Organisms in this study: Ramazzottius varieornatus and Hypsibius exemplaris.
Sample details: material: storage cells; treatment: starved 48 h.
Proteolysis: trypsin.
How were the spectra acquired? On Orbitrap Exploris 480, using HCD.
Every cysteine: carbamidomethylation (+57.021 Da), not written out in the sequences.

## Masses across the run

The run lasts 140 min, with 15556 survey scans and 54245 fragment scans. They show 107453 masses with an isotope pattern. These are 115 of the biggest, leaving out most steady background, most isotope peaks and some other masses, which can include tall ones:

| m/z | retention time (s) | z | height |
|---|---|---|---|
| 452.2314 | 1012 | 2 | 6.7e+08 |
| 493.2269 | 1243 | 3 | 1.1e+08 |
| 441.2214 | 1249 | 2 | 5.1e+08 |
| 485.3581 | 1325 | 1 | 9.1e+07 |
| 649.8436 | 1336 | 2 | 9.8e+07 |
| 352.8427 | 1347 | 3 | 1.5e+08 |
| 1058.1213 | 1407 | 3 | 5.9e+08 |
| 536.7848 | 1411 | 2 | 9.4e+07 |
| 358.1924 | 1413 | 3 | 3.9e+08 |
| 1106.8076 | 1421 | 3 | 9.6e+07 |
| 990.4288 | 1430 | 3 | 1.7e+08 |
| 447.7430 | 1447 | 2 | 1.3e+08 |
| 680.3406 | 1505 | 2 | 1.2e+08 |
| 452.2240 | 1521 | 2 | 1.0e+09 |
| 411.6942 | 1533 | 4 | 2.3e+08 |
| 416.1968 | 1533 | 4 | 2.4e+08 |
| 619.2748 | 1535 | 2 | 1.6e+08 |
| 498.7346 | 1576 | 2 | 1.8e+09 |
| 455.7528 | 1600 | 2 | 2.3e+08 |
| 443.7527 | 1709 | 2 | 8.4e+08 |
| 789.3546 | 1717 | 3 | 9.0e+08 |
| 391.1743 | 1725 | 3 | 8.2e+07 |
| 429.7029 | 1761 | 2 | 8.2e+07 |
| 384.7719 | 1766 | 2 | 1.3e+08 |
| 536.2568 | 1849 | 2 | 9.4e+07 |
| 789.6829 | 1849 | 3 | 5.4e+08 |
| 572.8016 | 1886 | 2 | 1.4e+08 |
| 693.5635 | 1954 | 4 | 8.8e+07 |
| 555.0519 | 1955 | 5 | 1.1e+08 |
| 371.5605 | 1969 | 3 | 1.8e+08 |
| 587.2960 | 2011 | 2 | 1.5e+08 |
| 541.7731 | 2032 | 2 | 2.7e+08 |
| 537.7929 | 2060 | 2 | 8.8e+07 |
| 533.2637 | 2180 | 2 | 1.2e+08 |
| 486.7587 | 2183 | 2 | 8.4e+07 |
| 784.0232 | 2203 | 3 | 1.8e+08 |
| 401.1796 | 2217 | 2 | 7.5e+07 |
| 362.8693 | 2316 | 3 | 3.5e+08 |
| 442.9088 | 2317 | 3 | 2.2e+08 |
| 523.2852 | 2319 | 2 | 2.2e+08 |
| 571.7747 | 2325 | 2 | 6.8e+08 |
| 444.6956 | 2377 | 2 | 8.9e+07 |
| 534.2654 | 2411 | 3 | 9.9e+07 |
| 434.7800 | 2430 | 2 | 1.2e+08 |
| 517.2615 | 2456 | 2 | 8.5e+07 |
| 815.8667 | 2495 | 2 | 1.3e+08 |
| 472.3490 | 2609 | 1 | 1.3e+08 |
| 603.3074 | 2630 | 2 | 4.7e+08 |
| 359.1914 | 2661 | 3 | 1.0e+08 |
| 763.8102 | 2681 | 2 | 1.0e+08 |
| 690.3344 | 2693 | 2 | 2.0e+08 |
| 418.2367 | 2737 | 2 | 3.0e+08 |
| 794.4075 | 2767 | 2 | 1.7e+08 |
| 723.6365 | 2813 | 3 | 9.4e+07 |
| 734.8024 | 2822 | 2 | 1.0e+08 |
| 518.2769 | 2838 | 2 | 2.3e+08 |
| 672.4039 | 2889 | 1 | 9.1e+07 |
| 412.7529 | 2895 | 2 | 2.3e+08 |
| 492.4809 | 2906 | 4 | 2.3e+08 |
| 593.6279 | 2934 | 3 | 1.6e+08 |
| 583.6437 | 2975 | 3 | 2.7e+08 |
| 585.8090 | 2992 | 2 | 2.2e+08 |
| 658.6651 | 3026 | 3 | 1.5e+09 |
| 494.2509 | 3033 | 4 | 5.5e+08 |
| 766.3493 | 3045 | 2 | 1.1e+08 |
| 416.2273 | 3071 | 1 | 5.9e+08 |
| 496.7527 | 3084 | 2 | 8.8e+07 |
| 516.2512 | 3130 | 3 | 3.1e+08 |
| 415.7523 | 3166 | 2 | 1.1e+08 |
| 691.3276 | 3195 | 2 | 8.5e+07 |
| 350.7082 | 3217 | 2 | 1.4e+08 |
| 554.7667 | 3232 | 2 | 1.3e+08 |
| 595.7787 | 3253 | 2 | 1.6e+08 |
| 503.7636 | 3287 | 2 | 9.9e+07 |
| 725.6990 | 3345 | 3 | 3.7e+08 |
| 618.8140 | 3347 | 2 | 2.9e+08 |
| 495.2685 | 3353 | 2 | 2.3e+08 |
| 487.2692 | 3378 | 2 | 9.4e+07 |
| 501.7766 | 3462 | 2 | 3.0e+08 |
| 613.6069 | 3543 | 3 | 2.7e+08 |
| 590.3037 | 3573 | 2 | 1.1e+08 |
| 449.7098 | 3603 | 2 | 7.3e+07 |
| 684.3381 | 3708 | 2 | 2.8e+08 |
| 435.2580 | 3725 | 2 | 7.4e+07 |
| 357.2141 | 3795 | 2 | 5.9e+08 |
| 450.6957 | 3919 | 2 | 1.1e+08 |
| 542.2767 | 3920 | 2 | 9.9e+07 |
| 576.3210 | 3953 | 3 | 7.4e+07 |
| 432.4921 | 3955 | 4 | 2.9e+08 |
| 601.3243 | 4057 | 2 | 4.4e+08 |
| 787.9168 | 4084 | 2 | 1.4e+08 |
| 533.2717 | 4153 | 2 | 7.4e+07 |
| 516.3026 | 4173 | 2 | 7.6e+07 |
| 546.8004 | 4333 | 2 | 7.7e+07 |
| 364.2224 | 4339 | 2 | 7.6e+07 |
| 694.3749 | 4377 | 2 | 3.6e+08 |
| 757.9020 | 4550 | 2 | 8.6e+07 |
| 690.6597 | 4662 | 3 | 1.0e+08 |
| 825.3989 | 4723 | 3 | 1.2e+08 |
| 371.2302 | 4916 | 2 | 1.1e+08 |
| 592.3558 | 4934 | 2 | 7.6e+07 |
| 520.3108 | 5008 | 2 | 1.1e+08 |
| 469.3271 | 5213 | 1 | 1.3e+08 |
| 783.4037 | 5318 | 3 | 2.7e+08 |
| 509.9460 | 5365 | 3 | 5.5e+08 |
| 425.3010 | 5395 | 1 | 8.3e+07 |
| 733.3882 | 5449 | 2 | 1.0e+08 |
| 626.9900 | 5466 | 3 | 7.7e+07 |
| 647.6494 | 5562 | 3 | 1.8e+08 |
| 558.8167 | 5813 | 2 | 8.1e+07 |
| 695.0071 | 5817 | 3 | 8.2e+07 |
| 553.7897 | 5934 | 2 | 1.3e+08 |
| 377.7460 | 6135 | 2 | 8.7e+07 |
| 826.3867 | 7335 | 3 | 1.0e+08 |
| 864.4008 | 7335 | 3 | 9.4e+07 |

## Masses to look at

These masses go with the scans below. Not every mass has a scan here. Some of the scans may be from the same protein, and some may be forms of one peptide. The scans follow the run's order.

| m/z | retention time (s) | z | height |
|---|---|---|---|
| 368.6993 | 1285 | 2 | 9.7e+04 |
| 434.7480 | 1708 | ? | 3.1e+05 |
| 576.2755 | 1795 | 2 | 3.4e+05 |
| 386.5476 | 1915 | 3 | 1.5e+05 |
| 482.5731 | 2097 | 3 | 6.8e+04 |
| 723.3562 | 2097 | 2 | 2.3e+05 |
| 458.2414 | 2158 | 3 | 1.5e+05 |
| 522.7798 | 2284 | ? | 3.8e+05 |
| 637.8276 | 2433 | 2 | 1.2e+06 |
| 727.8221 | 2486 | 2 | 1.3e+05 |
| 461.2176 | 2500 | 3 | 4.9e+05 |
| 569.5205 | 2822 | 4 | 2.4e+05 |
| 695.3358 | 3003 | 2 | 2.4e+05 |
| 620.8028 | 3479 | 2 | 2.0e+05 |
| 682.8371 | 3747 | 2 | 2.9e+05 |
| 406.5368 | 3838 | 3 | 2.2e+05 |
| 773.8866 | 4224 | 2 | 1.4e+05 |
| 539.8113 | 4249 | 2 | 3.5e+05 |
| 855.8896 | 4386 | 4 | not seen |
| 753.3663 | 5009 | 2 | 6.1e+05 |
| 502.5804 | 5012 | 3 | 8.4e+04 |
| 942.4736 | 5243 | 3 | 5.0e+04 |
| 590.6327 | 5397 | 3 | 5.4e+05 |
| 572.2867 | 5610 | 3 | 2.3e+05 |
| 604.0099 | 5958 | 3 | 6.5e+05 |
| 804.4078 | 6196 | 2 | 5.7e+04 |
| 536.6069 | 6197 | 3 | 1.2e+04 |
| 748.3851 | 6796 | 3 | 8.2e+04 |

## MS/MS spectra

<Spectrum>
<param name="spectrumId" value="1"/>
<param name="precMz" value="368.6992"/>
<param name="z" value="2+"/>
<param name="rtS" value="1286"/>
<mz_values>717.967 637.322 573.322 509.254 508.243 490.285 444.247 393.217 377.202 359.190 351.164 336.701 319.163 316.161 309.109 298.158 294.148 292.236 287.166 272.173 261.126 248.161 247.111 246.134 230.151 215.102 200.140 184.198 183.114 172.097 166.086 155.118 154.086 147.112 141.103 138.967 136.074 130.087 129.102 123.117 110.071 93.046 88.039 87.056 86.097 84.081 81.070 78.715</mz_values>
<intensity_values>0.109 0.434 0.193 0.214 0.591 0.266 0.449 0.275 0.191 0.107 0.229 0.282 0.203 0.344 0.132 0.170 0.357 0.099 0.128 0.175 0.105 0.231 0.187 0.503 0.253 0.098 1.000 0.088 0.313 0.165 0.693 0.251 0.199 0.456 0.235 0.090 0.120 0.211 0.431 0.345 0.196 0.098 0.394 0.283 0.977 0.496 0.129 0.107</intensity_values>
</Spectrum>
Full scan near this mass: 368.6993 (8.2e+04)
Ranking: unknown

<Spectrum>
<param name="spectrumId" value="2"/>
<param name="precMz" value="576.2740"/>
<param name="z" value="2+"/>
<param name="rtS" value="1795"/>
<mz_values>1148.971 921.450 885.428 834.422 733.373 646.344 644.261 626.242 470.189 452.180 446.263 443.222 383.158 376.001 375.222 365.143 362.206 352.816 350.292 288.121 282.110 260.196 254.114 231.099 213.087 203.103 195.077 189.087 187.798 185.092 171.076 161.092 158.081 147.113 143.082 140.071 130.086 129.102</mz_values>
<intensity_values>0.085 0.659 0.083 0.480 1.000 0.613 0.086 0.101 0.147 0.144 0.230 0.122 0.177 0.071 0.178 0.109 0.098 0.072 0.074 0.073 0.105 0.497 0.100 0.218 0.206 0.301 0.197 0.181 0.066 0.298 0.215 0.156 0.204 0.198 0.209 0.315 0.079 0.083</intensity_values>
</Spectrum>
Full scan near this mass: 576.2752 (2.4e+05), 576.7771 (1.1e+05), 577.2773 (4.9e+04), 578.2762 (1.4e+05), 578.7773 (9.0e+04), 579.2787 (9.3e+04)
Ranking: {"ETSTSAEADLK": "99%"}
Peak identities: y7 733.37 | y9 921.45 | y6 646.34 | y2 260.20 | y8 834.42 | a2 203.10 | y4 446.26 | b2 231.10 | int TS-18 171.08 | b2-18 213.09 | y1 147.11 | int TS 189.09 | y3 375.22 | int TS-28 161.09 | y1-18 129.10 | y1-17 130.09 | int SAE 288.12

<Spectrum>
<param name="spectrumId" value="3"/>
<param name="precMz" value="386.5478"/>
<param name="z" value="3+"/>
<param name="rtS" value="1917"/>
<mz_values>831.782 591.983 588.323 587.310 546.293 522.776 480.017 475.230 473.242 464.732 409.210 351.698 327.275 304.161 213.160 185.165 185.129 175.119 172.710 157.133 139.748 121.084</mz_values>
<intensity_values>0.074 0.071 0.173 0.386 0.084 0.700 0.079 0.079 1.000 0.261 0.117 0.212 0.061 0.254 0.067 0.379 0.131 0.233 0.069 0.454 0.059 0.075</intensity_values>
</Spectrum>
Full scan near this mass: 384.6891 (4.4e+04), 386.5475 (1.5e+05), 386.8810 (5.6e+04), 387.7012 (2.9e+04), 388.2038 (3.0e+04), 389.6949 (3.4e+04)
Ranking: {"LVQDRLEER": "99%"}
Peak identities: y7^2+ 473.24 | y8^2+ 522.78 | a2 185.17 | y7-17^2+ 464.73 | y2 304.16 | y1 175.12 | y5^2+ 351.70 | y6^2+ 409.21 | y4 546.29 | b2 213.16

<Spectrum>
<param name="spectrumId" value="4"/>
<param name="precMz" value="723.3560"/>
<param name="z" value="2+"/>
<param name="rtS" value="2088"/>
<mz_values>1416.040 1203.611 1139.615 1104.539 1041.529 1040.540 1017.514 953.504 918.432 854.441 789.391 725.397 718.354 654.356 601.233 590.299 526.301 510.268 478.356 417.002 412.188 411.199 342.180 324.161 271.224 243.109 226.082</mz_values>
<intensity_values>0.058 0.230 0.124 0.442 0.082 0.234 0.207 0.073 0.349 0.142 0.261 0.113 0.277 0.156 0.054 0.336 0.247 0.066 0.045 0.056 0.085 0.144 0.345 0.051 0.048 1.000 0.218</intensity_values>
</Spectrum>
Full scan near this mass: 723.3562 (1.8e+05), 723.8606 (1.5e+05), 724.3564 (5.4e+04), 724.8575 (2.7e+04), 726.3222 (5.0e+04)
Ranking: {"NQVSVEAGAPAM[Oxidation]GAK": "99%"}
Peak identities: b2 243.11 | y12 1104.54 | y10 918.43 | b3 342.18 | y6 590.30 | y8 718.35 | y9 789.39 | y6-64 526.30 | y12-64 1040.54 | y13 1203.61 | b2-17 226.08 | y11 1017.51 | y8-64 654.36 | b4-18 411.20 | y10-64 854.44 | y13-64 1139.62 | y9-64 725.40 | b4-17 412.19 | y11-64 953.50 | b5-18 510.27 | b3-18 324.16

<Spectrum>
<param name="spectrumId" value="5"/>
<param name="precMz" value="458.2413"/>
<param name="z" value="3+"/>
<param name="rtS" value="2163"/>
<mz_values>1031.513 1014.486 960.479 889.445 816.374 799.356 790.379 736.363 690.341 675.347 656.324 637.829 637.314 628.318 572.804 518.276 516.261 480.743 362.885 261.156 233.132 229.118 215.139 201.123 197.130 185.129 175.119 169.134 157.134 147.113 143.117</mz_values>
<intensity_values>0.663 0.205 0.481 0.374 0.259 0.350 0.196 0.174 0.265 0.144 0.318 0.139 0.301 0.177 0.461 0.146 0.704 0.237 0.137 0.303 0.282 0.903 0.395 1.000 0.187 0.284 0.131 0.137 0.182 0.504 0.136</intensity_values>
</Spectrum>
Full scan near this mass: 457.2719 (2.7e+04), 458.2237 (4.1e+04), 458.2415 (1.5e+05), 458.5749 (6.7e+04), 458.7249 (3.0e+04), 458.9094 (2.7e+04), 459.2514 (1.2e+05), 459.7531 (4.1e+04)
Ranking: {"VEIAAVDREENK": "99%"}
Peak identities: a2 201.12 | b2 229.12 | y9^2+ 516.26 | y9 1031.51 | y1 147.11 | y8 960.48 | y10^2+ 572.80 | y7 889.45 | y2 261.16 | y11^2+ 637.31 | int IA 185.13 | y8^2+ 480.74 | y9-17 1014.49 | y6 790.38 | int IA-28 157.13 | y11-18^2+ 628.32 | y5 675.35

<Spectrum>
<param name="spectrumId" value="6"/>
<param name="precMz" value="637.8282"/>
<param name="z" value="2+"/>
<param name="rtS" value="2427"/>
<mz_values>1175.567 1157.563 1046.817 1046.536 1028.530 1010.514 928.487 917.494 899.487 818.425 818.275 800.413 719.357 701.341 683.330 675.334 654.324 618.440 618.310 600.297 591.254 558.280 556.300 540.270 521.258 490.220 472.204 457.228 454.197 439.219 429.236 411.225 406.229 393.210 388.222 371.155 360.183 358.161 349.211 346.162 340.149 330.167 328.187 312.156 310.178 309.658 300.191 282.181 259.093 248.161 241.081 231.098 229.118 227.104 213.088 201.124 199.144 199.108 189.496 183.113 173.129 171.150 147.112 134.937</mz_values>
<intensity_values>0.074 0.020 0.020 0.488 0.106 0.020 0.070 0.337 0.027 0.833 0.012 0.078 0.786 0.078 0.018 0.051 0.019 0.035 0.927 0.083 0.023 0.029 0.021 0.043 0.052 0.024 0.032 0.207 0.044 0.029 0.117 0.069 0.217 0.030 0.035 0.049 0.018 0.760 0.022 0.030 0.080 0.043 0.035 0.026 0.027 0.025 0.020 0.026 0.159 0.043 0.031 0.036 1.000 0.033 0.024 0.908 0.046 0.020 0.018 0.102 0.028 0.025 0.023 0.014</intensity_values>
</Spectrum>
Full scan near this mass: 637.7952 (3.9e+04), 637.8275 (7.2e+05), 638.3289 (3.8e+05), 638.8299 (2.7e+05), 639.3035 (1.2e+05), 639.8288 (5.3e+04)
Ranking: {"VEEVVTPDGTTK": "99%"}
Peak identities: b2 229.12 | y6 618.31 | a2 201.12 | y8 818.43 | y7 719.36 | b3 358.16 | y10 1046.54 | y9 917.49 | y4 406.23 | b4 457.23 | int EE 259.09 | a4 429.24 | y10-18 1028.53 | y6-18 600.30 | b3-18 340.15 | y7-18 701.34 | y8-18 800.41 | y5 521.26 | int TPDG 371.16 | int VV 199.14 | y2 248.16 | a3 330.17 | int EE-28 231.10 | int EVV 328.19 | y4-18 388.22 | int PDGTT 472.20 | int EE-18 241.08 | b4-18 439.22 | y9-18 899.49 | int EVV-18 310.18 | int VVT-18 282.18 | y6^2+ 309.66 | int VV-28 171.15 | int PD 213.09 | y1 147.11 | y3 349.21 | b5 556.30 | y11-18 1157.56 | int VVT 300.19 | int TP 199.11 | y7^2+ 360.18

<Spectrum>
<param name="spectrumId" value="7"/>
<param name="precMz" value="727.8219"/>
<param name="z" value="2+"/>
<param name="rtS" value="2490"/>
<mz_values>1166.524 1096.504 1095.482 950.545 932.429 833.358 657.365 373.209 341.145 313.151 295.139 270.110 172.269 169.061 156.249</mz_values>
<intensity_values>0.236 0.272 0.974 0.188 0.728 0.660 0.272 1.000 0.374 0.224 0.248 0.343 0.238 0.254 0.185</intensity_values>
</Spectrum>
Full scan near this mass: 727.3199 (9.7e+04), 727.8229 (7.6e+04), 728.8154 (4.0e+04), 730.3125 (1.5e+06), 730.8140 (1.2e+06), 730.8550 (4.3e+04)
Ranking: {"EGTAYVDDTEPEK at M+1": "90%"}
Peak identities: y3 373.21 | y9 1095.48 | y8 932.43 | y7 833.36 | b4-18 341.15 | b3-18 270.11 | b2-18 169.06 | y10 1166.52

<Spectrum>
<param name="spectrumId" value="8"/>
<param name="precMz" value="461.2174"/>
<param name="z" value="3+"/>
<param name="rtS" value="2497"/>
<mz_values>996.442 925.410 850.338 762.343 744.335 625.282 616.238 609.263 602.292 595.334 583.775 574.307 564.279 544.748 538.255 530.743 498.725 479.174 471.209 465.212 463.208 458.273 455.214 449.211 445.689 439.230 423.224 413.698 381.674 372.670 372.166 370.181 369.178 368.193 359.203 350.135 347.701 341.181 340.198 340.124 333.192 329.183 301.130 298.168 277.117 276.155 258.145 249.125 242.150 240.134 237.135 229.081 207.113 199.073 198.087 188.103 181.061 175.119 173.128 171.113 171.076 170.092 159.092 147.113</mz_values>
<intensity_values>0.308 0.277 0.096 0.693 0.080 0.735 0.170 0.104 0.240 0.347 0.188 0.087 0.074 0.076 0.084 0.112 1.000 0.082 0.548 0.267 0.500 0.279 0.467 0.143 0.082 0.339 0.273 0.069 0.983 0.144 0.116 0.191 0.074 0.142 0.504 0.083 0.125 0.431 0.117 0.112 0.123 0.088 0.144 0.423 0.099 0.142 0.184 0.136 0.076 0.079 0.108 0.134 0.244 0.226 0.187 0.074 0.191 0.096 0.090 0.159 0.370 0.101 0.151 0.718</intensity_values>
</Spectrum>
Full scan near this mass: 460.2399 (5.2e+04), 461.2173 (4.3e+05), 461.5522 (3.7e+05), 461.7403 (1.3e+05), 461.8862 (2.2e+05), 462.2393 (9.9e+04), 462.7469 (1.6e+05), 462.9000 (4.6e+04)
Ranking: {"QSGIAYHSDFEK": "99%"}
Peak identities: y8^2+ 498.73 | y6^2+ 381.67 | y5 625.28 | y1 147.11 | y6 762.34 | b9-18^2+ 471.21 | y7^2+ 463.21 | parent-18^3+ 455.21 | b5-18 439.23 | y8 996.44 | y7 925.41 | y3 423.22 | b6-18 602.29 | b2-17 199.07 | b7-18^2+ 370.18 | y10^2+ 583.78 | b2-18 198.09 | y2-18 258.15 | int GI 171.11 | int YH 301.13 | y6-18^2+ 372.67 | b4-18 368.19 | y2 276.16 | int FE-28 249.13 | int AYH 372.17 | int HSD 340.12 | b11-18^2+ 609.26 | int FE 277.12 | int SGIA 329.18 | y4 538.26 | int SDF 350.14 | int SDFE 479.17 | y6-18 744.34 | b10-18^2+ 544.75 | int GIA 242.15 | a2 188.10 | b4-17 369.18 | b8-18^2+ 413.70

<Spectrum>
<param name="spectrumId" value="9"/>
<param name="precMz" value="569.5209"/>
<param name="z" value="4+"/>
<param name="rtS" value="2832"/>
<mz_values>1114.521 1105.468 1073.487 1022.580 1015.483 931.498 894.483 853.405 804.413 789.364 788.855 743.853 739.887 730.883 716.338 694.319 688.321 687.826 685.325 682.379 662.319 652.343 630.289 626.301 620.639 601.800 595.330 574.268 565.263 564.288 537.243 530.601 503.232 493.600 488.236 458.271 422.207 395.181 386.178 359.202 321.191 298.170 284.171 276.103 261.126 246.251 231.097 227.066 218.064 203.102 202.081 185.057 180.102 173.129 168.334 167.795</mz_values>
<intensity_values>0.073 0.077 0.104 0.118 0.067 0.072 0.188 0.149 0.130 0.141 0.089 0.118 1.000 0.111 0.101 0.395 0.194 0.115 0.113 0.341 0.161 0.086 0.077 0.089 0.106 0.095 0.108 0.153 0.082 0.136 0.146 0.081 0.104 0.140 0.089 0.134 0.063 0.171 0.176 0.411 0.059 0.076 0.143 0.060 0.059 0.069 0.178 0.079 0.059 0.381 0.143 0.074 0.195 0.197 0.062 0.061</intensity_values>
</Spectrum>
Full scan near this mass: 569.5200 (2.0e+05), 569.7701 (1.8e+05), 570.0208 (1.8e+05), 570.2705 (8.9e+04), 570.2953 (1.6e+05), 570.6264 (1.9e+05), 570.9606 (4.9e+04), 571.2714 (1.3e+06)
Ranking: {"LM[Oxidation]QNANTVSNIGYHGIM[Oxidation]DHK": "99%"}
Peak identities: y12^2+ 694.32 | b6 688.32 | b5 574.27 | y7 853.41 | y9^2+ 537.24 | y2 284.17 | b7 789.36 | y13^2+ 743.85 | y12-18^2+ 685.33 | b4 503.23 | y9 1073.49 | y6 716.34 | y6-64 652.34 | parent-17^4+ 565.26 | b2 261.13

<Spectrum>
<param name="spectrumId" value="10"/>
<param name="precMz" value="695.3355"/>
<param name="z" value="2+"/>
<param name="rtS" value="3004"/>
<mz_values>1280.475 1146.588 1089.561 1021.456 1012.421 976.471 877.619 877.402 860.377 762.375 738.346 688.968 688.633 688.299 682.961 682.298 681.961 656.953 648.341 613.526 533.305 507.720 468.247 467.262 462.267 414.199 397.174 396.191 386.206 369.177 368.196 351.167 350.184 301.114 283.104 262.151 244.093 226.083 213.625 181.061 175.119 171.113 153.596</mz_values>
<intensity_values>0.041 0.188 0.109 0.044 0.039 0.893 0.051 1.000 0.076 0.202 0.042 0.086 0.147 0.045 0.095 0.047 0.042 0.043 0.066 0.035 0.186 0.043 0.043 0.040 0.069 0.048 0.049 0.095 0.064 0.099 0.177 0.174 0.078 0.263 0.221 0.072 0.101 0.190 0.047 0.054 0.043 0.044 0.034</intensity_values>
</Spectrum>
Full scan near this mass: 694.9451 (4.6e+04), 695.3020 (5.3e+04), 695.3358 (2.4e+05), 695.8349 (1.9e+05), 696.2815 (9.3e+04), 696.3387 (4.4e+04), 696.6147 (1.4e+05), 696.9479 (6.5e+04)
Ranking: {"ENGLVDNDASISR": "99%"}
Peak identities: y8 877.40 | y9 976.47 | b3 301.11 | b3-18 283.10 | y7 762.38 | b2-18 226.08 | y5 533.31 | y10 1089.56 | b2 244.09 | b4-18 396.19 | y8-17 860.38 | y2 262.15 | y4 462.27 | a4 386.21 | b4-17 397.17 | b4 414.20 | int GL 171.11 | y1 175.12

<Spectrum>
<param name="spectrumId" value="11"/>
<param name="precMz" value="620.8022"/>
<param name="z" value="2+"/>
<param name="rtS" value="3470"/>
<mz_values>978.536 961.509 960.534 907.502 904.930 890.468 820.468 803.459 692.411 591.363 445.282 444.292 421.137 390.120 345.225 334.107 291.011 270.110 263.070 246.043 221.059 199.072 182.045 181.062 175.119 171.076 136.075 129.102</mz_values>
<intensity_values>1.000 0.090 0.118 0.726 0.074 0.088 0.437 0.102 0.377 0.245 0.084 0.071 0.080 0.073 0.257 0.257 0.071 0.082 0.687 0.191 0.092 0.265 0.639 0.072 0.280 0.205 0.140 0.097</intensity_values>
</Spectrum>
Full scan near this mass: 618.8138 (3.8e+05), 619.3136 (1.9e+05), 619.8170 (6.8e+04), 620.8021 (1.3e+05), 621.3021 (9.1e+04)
Ranking: {"DM[Oxidation]ASQTFVAVR": "99%"}
Peak identities: y9 978.54 | y8 907.50 | b2 263.07 | y7 820.47 | y6 692.41 | y1 175.12 | b2-64 199.07 | y3 345.23 | b3 334.11 | y5 591.36 | y9-18 960.53 | y9-17 961.51 | y8-17 890.47 | b3-64 270.11 | b4 421.14 | y4 444.29

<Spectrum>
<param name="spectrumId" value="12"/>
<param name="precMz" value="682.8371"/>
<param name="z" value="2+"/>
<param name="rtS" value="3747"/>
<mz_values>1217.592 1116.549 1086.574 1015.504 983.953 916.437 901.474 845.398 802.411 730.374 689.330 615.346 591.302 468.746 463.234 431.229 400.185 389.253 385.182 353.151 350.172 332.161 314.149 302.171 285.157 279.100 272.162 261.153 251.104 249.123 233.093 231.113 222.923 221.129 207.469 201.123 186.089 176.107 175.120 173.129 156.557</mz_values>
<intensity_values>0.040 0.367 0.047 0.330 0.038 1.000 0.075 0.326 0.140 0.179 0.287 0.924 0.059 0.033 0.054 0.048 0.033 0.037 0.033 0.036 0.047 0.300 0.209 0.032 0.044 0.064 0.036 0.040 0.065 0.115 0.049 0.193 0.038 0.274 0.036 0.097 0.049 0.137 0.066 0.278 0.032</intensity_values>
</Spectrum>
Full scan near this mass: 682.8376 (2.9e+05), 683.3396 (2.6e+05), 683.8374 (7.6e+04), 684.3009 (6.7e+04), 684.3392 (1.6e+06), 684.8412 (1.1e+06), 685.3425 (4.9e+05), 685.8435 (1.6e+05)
Ranking: {"FTTVADDPETLR": "99%"}
Peak identities: y8 916.44 | y5 615.35 | y10 1116.55 | y9 1015.50 | y7 845.40 | b3-18 332.16 | int TV-28 173.13 | a2 221.13 | b2-18 231.11 | y6 730.37 | b2 249.12 | int TV 201.12 | y1 175.12 | b4-18 431.23 | b3 350.17 | y11 1217.59 | y3 389.25 | int TVA 272.16 | int TTV 302.17

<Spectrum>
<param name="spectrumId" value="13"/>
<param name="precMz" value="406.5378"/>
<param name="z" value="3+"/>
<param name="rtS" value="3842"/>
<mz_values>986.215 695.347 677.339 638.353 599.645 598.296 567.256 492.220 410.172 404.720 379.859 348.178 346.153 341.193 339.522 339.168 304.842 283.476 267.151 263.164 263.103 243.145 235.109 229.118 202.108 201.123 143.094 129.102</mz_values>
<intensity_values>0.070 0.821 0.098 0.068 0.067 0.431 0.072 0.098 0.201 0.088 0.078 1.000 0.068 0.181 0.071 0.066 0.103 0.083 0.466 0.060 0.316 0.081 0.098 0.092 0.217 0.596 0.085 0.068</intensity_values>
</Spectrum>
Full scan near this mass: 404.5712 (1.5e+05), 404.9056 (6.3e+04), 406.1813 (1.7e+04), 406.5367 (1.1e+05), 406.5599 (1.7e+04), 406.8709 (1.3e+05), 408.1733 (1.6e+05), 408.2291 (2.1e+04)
Ranking: {"FFDLPGAEHGK": "98%"}
Peak identities: y7^2+ 348.18 | y7 695.35 | int DL-28 201.12 | a2 267.15 | y6 598.30 | int FD 263.10 | b3 410.17 | y3 341.19 | int PGAEH 492.22 | int FD-28 235.11 | int DL 229.12 | y8^2+ 404.72 | y1-18 129.10

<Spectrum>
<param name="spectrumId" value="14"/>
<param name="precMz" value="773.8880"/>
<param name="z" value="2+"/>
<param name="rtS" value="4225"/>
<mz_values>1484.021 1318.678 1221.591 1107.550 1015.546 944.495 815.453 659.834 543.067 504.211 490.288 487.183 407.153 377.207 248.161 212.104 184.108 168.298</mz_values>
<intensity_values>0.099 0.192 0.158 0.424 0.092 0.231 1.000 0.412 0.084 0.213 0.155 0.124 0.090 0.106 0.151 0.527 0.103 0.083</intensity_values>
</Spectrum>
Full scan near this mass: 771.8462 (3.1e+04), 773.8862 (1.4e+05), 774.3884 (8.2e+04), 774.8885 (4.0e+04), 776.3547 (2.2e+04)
Ranking: {"IDPNYEPVEIETK": "99%"}
Peak identities: y7 815.45 | int PN 212.10 | y9 1107.55 | y11^2+ 659.83 | y8 944.50 | int PNYE 504.21 | y11 1318.68 | y10 1221.59 | y4 490.29 | y2 248.16 | y3 377.21 | int PN-28 184.11

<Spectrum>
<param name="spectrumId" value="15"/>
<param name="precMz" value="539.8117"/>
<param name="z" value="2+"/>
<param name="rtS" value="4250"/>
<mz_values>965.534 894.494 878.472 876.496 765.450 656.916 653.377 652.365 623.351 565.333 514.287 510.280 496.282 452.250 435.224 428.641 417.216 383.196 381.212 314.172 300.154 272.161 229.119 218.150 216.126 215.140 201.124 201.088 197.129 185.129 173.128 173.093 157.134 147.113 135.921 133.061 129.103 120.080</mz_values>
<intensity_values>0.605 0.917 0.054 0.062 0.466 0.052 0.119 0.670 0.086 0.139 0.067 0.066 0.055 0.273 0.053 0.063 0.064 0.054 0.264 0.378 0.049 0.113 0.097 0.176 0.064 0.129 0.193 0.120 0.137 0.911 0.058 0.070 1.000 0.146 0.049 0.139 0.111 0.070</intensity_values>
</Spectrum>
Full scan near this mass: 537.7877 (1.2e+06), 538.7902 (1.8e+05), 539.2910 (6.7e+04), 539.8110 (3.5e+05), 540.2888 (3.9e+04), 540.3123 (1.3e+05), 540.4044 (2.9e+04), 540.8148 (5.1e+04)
Ranking: {"LAEISLAYAK": "99%"}
Peak identities: a2 157.13 | y8 894.49 | b2 185.13 | y6 652.37 | y9 965.53 | y7 765.45 | b3 314.17 | y4 452.25 | y3 381.21 | y2-17 201.12 | y2 218.15 | y1 147.11 | y5 565.33 | int AE 201.09 | int SLA 272.16 | y1-18 129.10 | int AE-28 173.09 | b5 514.29 | b5-18 496.28 | y4-17 435.22

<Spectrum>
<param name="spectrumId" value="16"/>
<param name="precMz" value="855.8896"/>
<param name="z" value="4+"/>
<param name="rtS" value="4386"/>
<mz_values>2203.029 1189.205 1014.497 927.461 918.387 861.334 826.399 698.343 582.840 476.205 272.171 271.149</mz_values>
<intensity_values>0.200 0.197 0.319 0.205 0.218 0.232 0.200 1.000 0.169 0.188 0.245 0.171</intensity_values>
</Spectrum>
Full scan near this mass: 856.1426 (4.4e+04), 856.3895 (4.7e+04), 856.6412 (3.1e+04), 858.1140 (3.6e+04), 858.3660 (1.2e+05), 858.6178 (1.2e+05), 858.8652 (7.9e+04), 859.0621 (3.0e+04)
Ranking: {"QPYGDGQDPSQQQQNYIAPYQSTQPAEEPR": "60%"}
Peak identities: y6 698.34 | y9 1014.50 | y2 272.17 | b8 861.33 | y8 927.46 | y7 826.40

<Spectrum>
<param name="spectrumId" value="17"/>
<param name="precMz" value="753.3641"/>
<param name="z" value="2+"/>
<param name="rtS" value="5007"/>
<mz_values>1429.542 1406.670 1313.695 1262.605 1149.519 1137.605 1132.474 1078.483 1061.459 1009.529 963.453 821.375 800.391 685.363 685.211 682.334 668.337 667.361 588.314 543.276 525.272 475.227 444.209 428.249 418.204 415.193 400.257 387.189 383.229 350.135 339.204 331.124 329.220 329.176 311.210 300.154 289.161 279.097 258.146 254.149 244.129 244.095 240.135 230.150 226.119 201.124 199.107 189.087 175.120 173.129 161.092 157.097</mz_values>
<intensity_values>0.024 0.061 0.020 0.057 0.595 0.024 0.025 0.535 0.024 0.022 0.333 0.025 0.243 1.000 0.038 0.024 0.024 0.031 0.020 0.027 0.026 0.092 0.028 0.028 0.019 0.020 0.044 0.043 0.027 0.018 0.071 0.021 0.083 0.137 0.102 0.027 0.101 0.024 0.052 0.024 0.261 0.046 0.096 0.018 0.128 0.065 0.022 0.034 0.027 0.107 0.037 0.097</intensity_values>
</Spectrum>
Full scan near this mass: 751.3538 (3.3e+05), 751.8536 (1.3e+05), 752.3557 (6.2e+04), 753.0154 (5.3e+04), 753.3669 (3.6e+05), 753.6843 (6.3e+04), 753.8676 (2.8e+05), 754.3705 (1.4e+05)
Ranking: {"VGSLADYDPLGENR": "99%"}
Peak identities: y6 685.36 | y10 1149.52 | y9 1078.48 | y8 963.45 | b3 244.13 | y7 800.39 | b3-18 226.12 | int SL-28 173.13 | y2 289.16 | b2 157.10 | int GSL-18 240.14 | y4 475.23 | b4-18 339.20 | int SL 201.12 | y13 1406.67 | y11 1262.61 | int GSL 258.15 | int EN 244.10 | a5 400.26 | int SLAD 387.19 | y6-18 667.36 | b5 428.25 | b6 543.28 | int LAD 300.15 | y1 175.12 | b6-18 525.27 | y10-17 1132.47 | b8 821.38 | y6-17 668.34 | y9-17 1061.46 | int DY 279.10 | y5 588.31 | y3 418.20 | int ADY 350.14

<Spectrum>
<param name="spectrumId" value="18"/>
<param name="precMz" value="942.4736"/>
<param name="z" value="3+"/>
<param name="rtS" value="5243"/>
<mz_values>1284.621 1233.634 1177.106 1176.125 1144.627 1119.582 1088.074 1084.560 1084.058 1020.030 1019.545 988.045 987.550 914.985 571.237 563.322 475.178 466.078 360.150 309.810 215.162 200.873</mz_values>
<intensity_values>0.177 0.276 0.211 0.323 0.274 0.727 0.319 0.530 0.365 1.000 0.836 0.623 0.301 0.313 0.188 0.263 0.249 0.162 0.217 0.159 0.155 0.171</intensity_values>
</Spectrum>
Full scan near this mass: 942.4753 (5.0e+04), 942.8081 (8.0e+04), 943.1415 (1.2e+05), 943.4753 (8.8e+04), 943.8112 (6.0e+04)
Ranking: {"SGNTDLAEPIAIRPTSETVM[Oxidation]YPTFAK": "60%"}
Peak identities: y18^2+ 1019.55 | y20^2+ 1119.58 | y19^2+ isotope 1084.56 | y19^2+ 1084.06 | y21^2+ 1176.13 | y22^2+ 1233.63 | y5 563.32 | b5 475.18 | b4 360.15 | b6-17 571.24

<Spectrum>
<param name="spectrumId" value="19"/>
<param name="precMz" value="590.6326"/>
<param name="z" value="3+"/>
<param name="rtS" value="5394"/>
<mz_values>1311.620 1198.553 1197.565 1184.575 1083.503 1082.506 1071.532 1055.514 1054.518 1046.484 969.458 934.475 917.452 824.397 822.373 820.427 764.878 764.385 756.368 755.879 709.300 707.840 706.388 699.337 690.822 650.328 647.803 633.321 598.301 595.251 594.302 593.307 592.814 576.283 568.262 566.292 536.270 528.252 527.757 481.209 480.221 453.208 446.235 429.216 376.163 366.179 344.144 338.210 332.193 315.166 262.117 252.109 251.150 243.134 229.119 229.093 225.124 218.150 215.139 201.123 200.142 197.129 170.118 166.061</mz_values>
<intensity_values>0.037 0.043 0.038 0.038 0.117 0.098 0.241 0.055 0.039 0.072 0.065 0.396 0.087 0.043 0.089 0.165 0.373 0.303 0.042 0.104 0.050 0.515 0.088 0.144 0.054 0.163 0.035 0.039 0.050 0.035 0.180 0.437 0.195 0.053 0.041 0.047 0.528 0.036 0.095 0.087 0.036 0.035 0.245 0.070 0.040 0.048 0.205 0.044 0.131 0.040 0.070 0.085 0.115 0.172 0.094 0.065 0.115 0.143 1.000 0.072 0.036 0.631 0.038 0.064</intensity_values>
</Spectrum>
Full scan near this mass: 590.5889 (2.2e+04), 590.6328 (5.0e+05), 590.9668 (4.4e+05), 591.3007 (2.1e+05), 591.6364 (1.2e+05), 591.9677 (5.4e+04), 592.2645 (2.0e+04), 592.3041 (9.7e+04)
Ranking: {"ELLDDIHNNLFNNAK": "99%"}
Peak identities: a2 215.14 | y9^2+ 536.27 | y12^2+ 707.84 | y5 593.31 | y8 934.48 | y13^2+ 764.39 | y4 446.24 | y9 1071.53 | int LDD 344.14 | y10^2+ 592.81 | b2 243.13 | y7 820.43 | y11^2+ 650.33 | y2 218.15 | y3 332.19 | b2-18 225.12 | int IH 251.15 | y9-17^2+ 527.76 | int LD 229.12 | y6 706.39 | y8-17 917.45 | int HN 252.11 | y2-17 201.12 | b9-18 1046.48 | int FN 262.12 | int NN 229.09 | y5-17 576.28 | int DIH 366.18 | b3-18 338.21 | b5-18 568.26 | int FNN 376.16 | y3-17 315.17 | y9-17 1054.52 | int DIHN 480.22

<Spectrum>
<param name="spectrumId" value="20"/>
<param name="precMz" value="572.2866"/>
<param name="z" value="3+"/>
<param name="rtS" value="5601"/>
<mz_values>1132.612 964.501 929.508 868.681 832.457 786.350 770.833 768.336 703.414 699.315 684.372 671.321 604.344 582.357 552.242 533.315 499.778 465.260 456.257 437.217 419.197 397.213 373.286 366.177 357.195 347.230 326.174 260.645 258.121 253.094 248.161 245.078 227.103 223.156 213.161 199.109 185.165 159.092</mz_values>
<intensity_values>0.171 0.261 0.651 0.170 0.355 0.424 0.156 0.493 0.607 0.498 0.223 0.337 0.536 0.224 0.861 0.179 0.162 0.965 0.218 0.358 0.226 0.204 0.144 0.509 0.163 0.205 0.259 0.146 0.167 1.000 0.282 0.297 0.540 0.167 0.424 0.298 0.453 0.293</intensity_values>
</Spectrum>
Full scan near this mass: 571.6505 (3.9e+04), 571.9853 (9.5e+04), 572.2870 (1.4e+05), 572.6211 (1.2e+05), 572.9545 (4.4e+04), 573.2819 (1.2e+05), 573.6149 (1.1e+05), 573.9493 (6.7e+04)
Ranking: {"DHIADFSPEVAWVTK": "99%"}
Peak identities: b2 253.09 | y8^2+ 465.26 | b5 552.24 | y8 929.51 | y6 703.41 | int PE 227.10 | y5 604.34 | b3 366.18 | b6 699.32 | b7-18 768.34 | b7 786.35 | b4 437.22 | y7 832.46 | a6 671.32 | int PE-28 199.11 | imm(W) 159.09 | y2 248.16 | int PEV 326.17 | b4-18 419.20 | y8-18^2+ 456.26 | y3 347.23 | y4 533.32 | int VAW 357.20 | y9-18^2+ 499.78

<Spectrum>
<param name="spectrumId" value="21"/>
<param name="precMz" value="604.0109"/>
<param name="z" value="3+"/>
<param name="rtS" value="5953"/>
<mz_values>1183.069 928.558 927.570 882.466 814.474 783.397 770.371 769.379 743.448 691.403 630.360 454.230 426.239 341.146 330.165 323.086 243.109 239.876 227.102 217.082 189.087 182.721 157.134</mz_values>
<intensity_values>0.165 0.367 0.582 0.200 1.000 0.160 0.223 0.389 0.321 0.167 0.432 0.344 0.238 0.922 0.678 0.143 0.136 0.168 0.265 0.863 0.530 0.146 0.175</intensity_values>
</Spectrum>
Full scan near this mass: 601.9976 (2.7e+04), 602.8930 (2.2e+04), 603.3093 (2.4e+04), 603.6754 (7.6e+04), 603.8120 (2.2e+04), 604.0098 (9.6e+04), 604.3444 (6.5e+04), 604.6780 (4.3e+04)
Ranking: {"SEIVPENILALNQQIK at M+1": "90%"}
Peak identities: y7 814.47 | int PEN 341.15 | b2 217.08 | b3 330.17 | y8 927.57 | a2 189.09 | y5 630.36 | b7 769.38 | int PENI 454.23 | y6 743.45 | int PE 227.10 | b8 882.47 | int NQ 243.11

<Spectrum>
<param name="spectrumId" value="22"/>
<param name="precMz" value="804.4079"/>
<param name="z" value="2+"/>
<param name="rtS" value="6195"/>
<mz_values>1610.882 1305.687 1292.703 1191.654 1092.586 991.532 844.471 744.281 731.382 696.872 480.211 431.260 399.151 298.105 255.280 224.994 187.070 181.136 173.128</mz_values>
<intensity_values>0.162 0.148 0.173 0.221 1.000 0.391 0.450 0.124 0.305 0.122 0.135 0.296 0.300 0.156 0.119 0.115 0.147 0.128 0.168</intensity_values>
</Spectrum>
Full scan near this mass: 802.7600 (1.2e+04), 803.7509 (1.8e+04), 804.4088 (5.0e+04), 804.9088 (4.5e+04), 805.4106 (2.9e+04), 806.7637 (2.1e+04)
Ranking: {"EGETVTFINWGNLK": "99%"}
Peak identities: y9 1092.59 | y7 844.47 | y8 991.53 | y6 731.38 | b4-18 399.15 | y4 431.26 | y10 1191.65 | y11 1292.70 | b3-18 298.11 | b2 187.07

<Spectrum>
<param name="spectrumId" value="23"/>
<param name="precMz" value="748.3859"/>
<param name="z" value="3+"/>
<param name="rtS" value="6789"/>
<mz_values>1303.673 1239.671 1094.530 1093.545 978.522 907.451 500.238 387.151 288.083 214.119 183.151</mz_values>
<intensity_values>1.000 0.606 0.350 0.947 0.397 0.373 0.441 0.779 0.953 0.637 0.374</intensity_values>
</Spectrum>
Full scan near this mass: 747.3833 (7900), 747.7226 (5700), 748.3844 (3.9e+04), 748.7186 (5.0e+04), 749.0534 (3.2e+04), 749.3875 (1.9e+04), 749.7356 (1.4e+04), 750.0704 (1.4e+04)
Ranking: {"DGDVIVNVQPIDAGWM[Oxidation]IGTVK": "90%"}
Peak identities: y12 1303.67 | b3 288.08 | y10 1093.55 | b4 387.15 | int VN 214.12 | y12-64 1239.67 | b5 500.24 | y9 978.52

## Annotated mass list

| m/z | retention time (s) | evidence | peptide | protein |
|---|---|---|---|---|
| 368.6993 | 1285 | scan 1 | unassigned | - |
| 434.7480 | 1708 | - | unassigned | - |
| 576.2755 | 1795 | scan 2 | ETSTSAEADLK | Glutamyl-tRNA synthetase (A0A1D1V3I5) |
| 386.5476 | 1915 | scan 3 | LVQDRLEER | NADPH-dependent FMN reductase-like domain-containing protein (A0A1D1UDA6) |
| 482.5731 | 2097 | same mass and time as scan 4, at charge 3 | NQVSVEAGAPAM[Oxidation]GAK | Glutamyl-tRNA synthetase (A0A1D1V3I5) |
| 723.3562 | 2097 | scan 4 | NQVSVEAGAPAM[Oxidation]GAK | Glutamyl-tRNA synthetase (A0A1D1V3I5) |
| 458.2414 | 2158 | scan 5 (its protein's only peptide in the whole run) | VEIAAVDREENK | DNA topoisomerase I (A0A1D1V7A8) (rests on one peptide) |
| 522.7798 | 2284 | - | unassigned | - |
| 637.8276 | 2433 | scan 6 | VEEVVTPDGTTK | NADPH-dependent FMN reductase-like domain-containing protein (A0A1D1UDA6) |
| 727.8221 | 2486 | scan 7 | EGTAYVDDTEPEK at M+1 | Glutamyl-tRNA synthetase (A0A1D1V3I5) |
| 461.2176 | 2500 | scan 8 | QSGIAYHSDFEK | SH3 domain-containing protein (A0A1D1V1G8) |
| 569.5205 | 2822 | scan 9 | LM[Oxidation]QNANTVSNIGYHGIM[Oxidation]DHK | SH3 domain-containing protein (A0A1D1V1G8) |
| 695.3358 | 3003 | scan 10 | ENGLVDNDASISR | porphobilinogen synthase (A0A1D1VGN4) |
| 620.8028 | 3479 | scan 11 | DM[Oxidation]ASQTFVAVR | Glutamyl-tRNA synthetase (A0A1D1V3I5) |
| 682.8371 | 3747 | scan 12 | FTTVADDPETLR | SH3 domain-containing protein (A0A1D1V1G8) |
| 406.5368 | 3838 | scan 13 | FFDLPGAEHGK | Glutamyl-tRNA synthetase (A0A1D1V3I5) |
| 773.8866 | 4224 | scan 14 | IDPNYEPVEIETK | Bifunctional purine biosynthesis protein ATIC (A0A1D1W3B4) |
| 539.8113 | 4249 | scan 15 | LAEISLAYAK | porphobilinogen synthase (A0A1D1VGN4) |
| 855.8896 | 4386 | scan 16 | QPYGDGQDPSQQQQNYIAPYQSTQPAEEPR (uncertain) | SH3 domain-containing protein (A0A1D1V1G8), if the peptide is right |
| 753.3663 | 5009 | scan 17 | VGSLADYDPLGENR | SH3 domain-containing protein (A0A1D1V1G8) |
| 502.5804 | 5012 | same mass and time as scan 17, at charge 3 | VGSLADYDPLGENR | SH3 domain-containing protein (A0A1D1V1G8) |
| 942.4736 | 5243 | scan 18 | SGNTDLAEPIAIRPTSETVM[Oxidation]YPTFAK (uncertain) | Glutamyl-tRNA synthetase (A0A1D1V3I5), if the peptide is right |
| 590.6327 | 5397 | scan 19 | ELLDDIHNNLFNNAK | Glutamyl-tRNA synthetase (A0A1D1V3I5) |
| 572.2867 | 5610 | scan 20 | DHIADFSPEVAWVTK | Glutamyl-tRNA synthetase (A0A1D1V3I5) |
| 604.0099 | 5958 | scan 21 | SEIVPENILALNQQIK at M+1 | NADPH-dependent FMN reductase-like domain-containing protein (A0A1D1UDA6) |
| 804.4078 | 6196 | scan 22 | EGETVTFINWGNLK | Glutamyl-tRNA synthetase (A0A1D1V3I5) |
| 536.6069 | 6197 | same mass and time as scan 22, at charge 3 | EGETVTFINWGNLK | Glutamyl-tRNA synthetase (A0A1D1V3I5) |
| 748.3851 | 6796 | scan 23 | DGDVIVNVQPIDAGWM[Oxidation]IGTVK | SH3 domain-containing protein (A0A1D1V1G8) |

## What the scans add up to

- Scans 2, 4, 7, 11, 13, 19, 20 and 22: 8 peptides of Glutamyl-tRNA synthetase (RvY_07065-1, A0A1D1V3I5). These scans cover residues 195-205, 294-306, 571-584, 709-719, 939-953, 1219-1229, 1250-1264 and 1312-1326 of its 1363 residues. Scan 18 may belong here too.
- Scans 3, 6 and 21: 3 peptides of NADPH-dependent FMN reductase-like domain-containing protein (RvY_00453-1, A0A1D1UDA6). These scans cover residues 30-38, 65-80 and 157-168 of its 223 residues.
- Scans 8, 9, 12, 17 and 23: 5 peptides of SH3 domain-containing protein (RvY_05677-1, A0A1D1V1G8). These scans cover residues 45-56, 61-92, 237-250 and 658-678 of its 694 residues. Scan 16 may belong here too.
- Scans 10 and 15: 2 peptides of porphobilinogen synthase (RvY_08902-1, A0A1D1VGN4). These scans cover residues 156-178 of its 212 residues.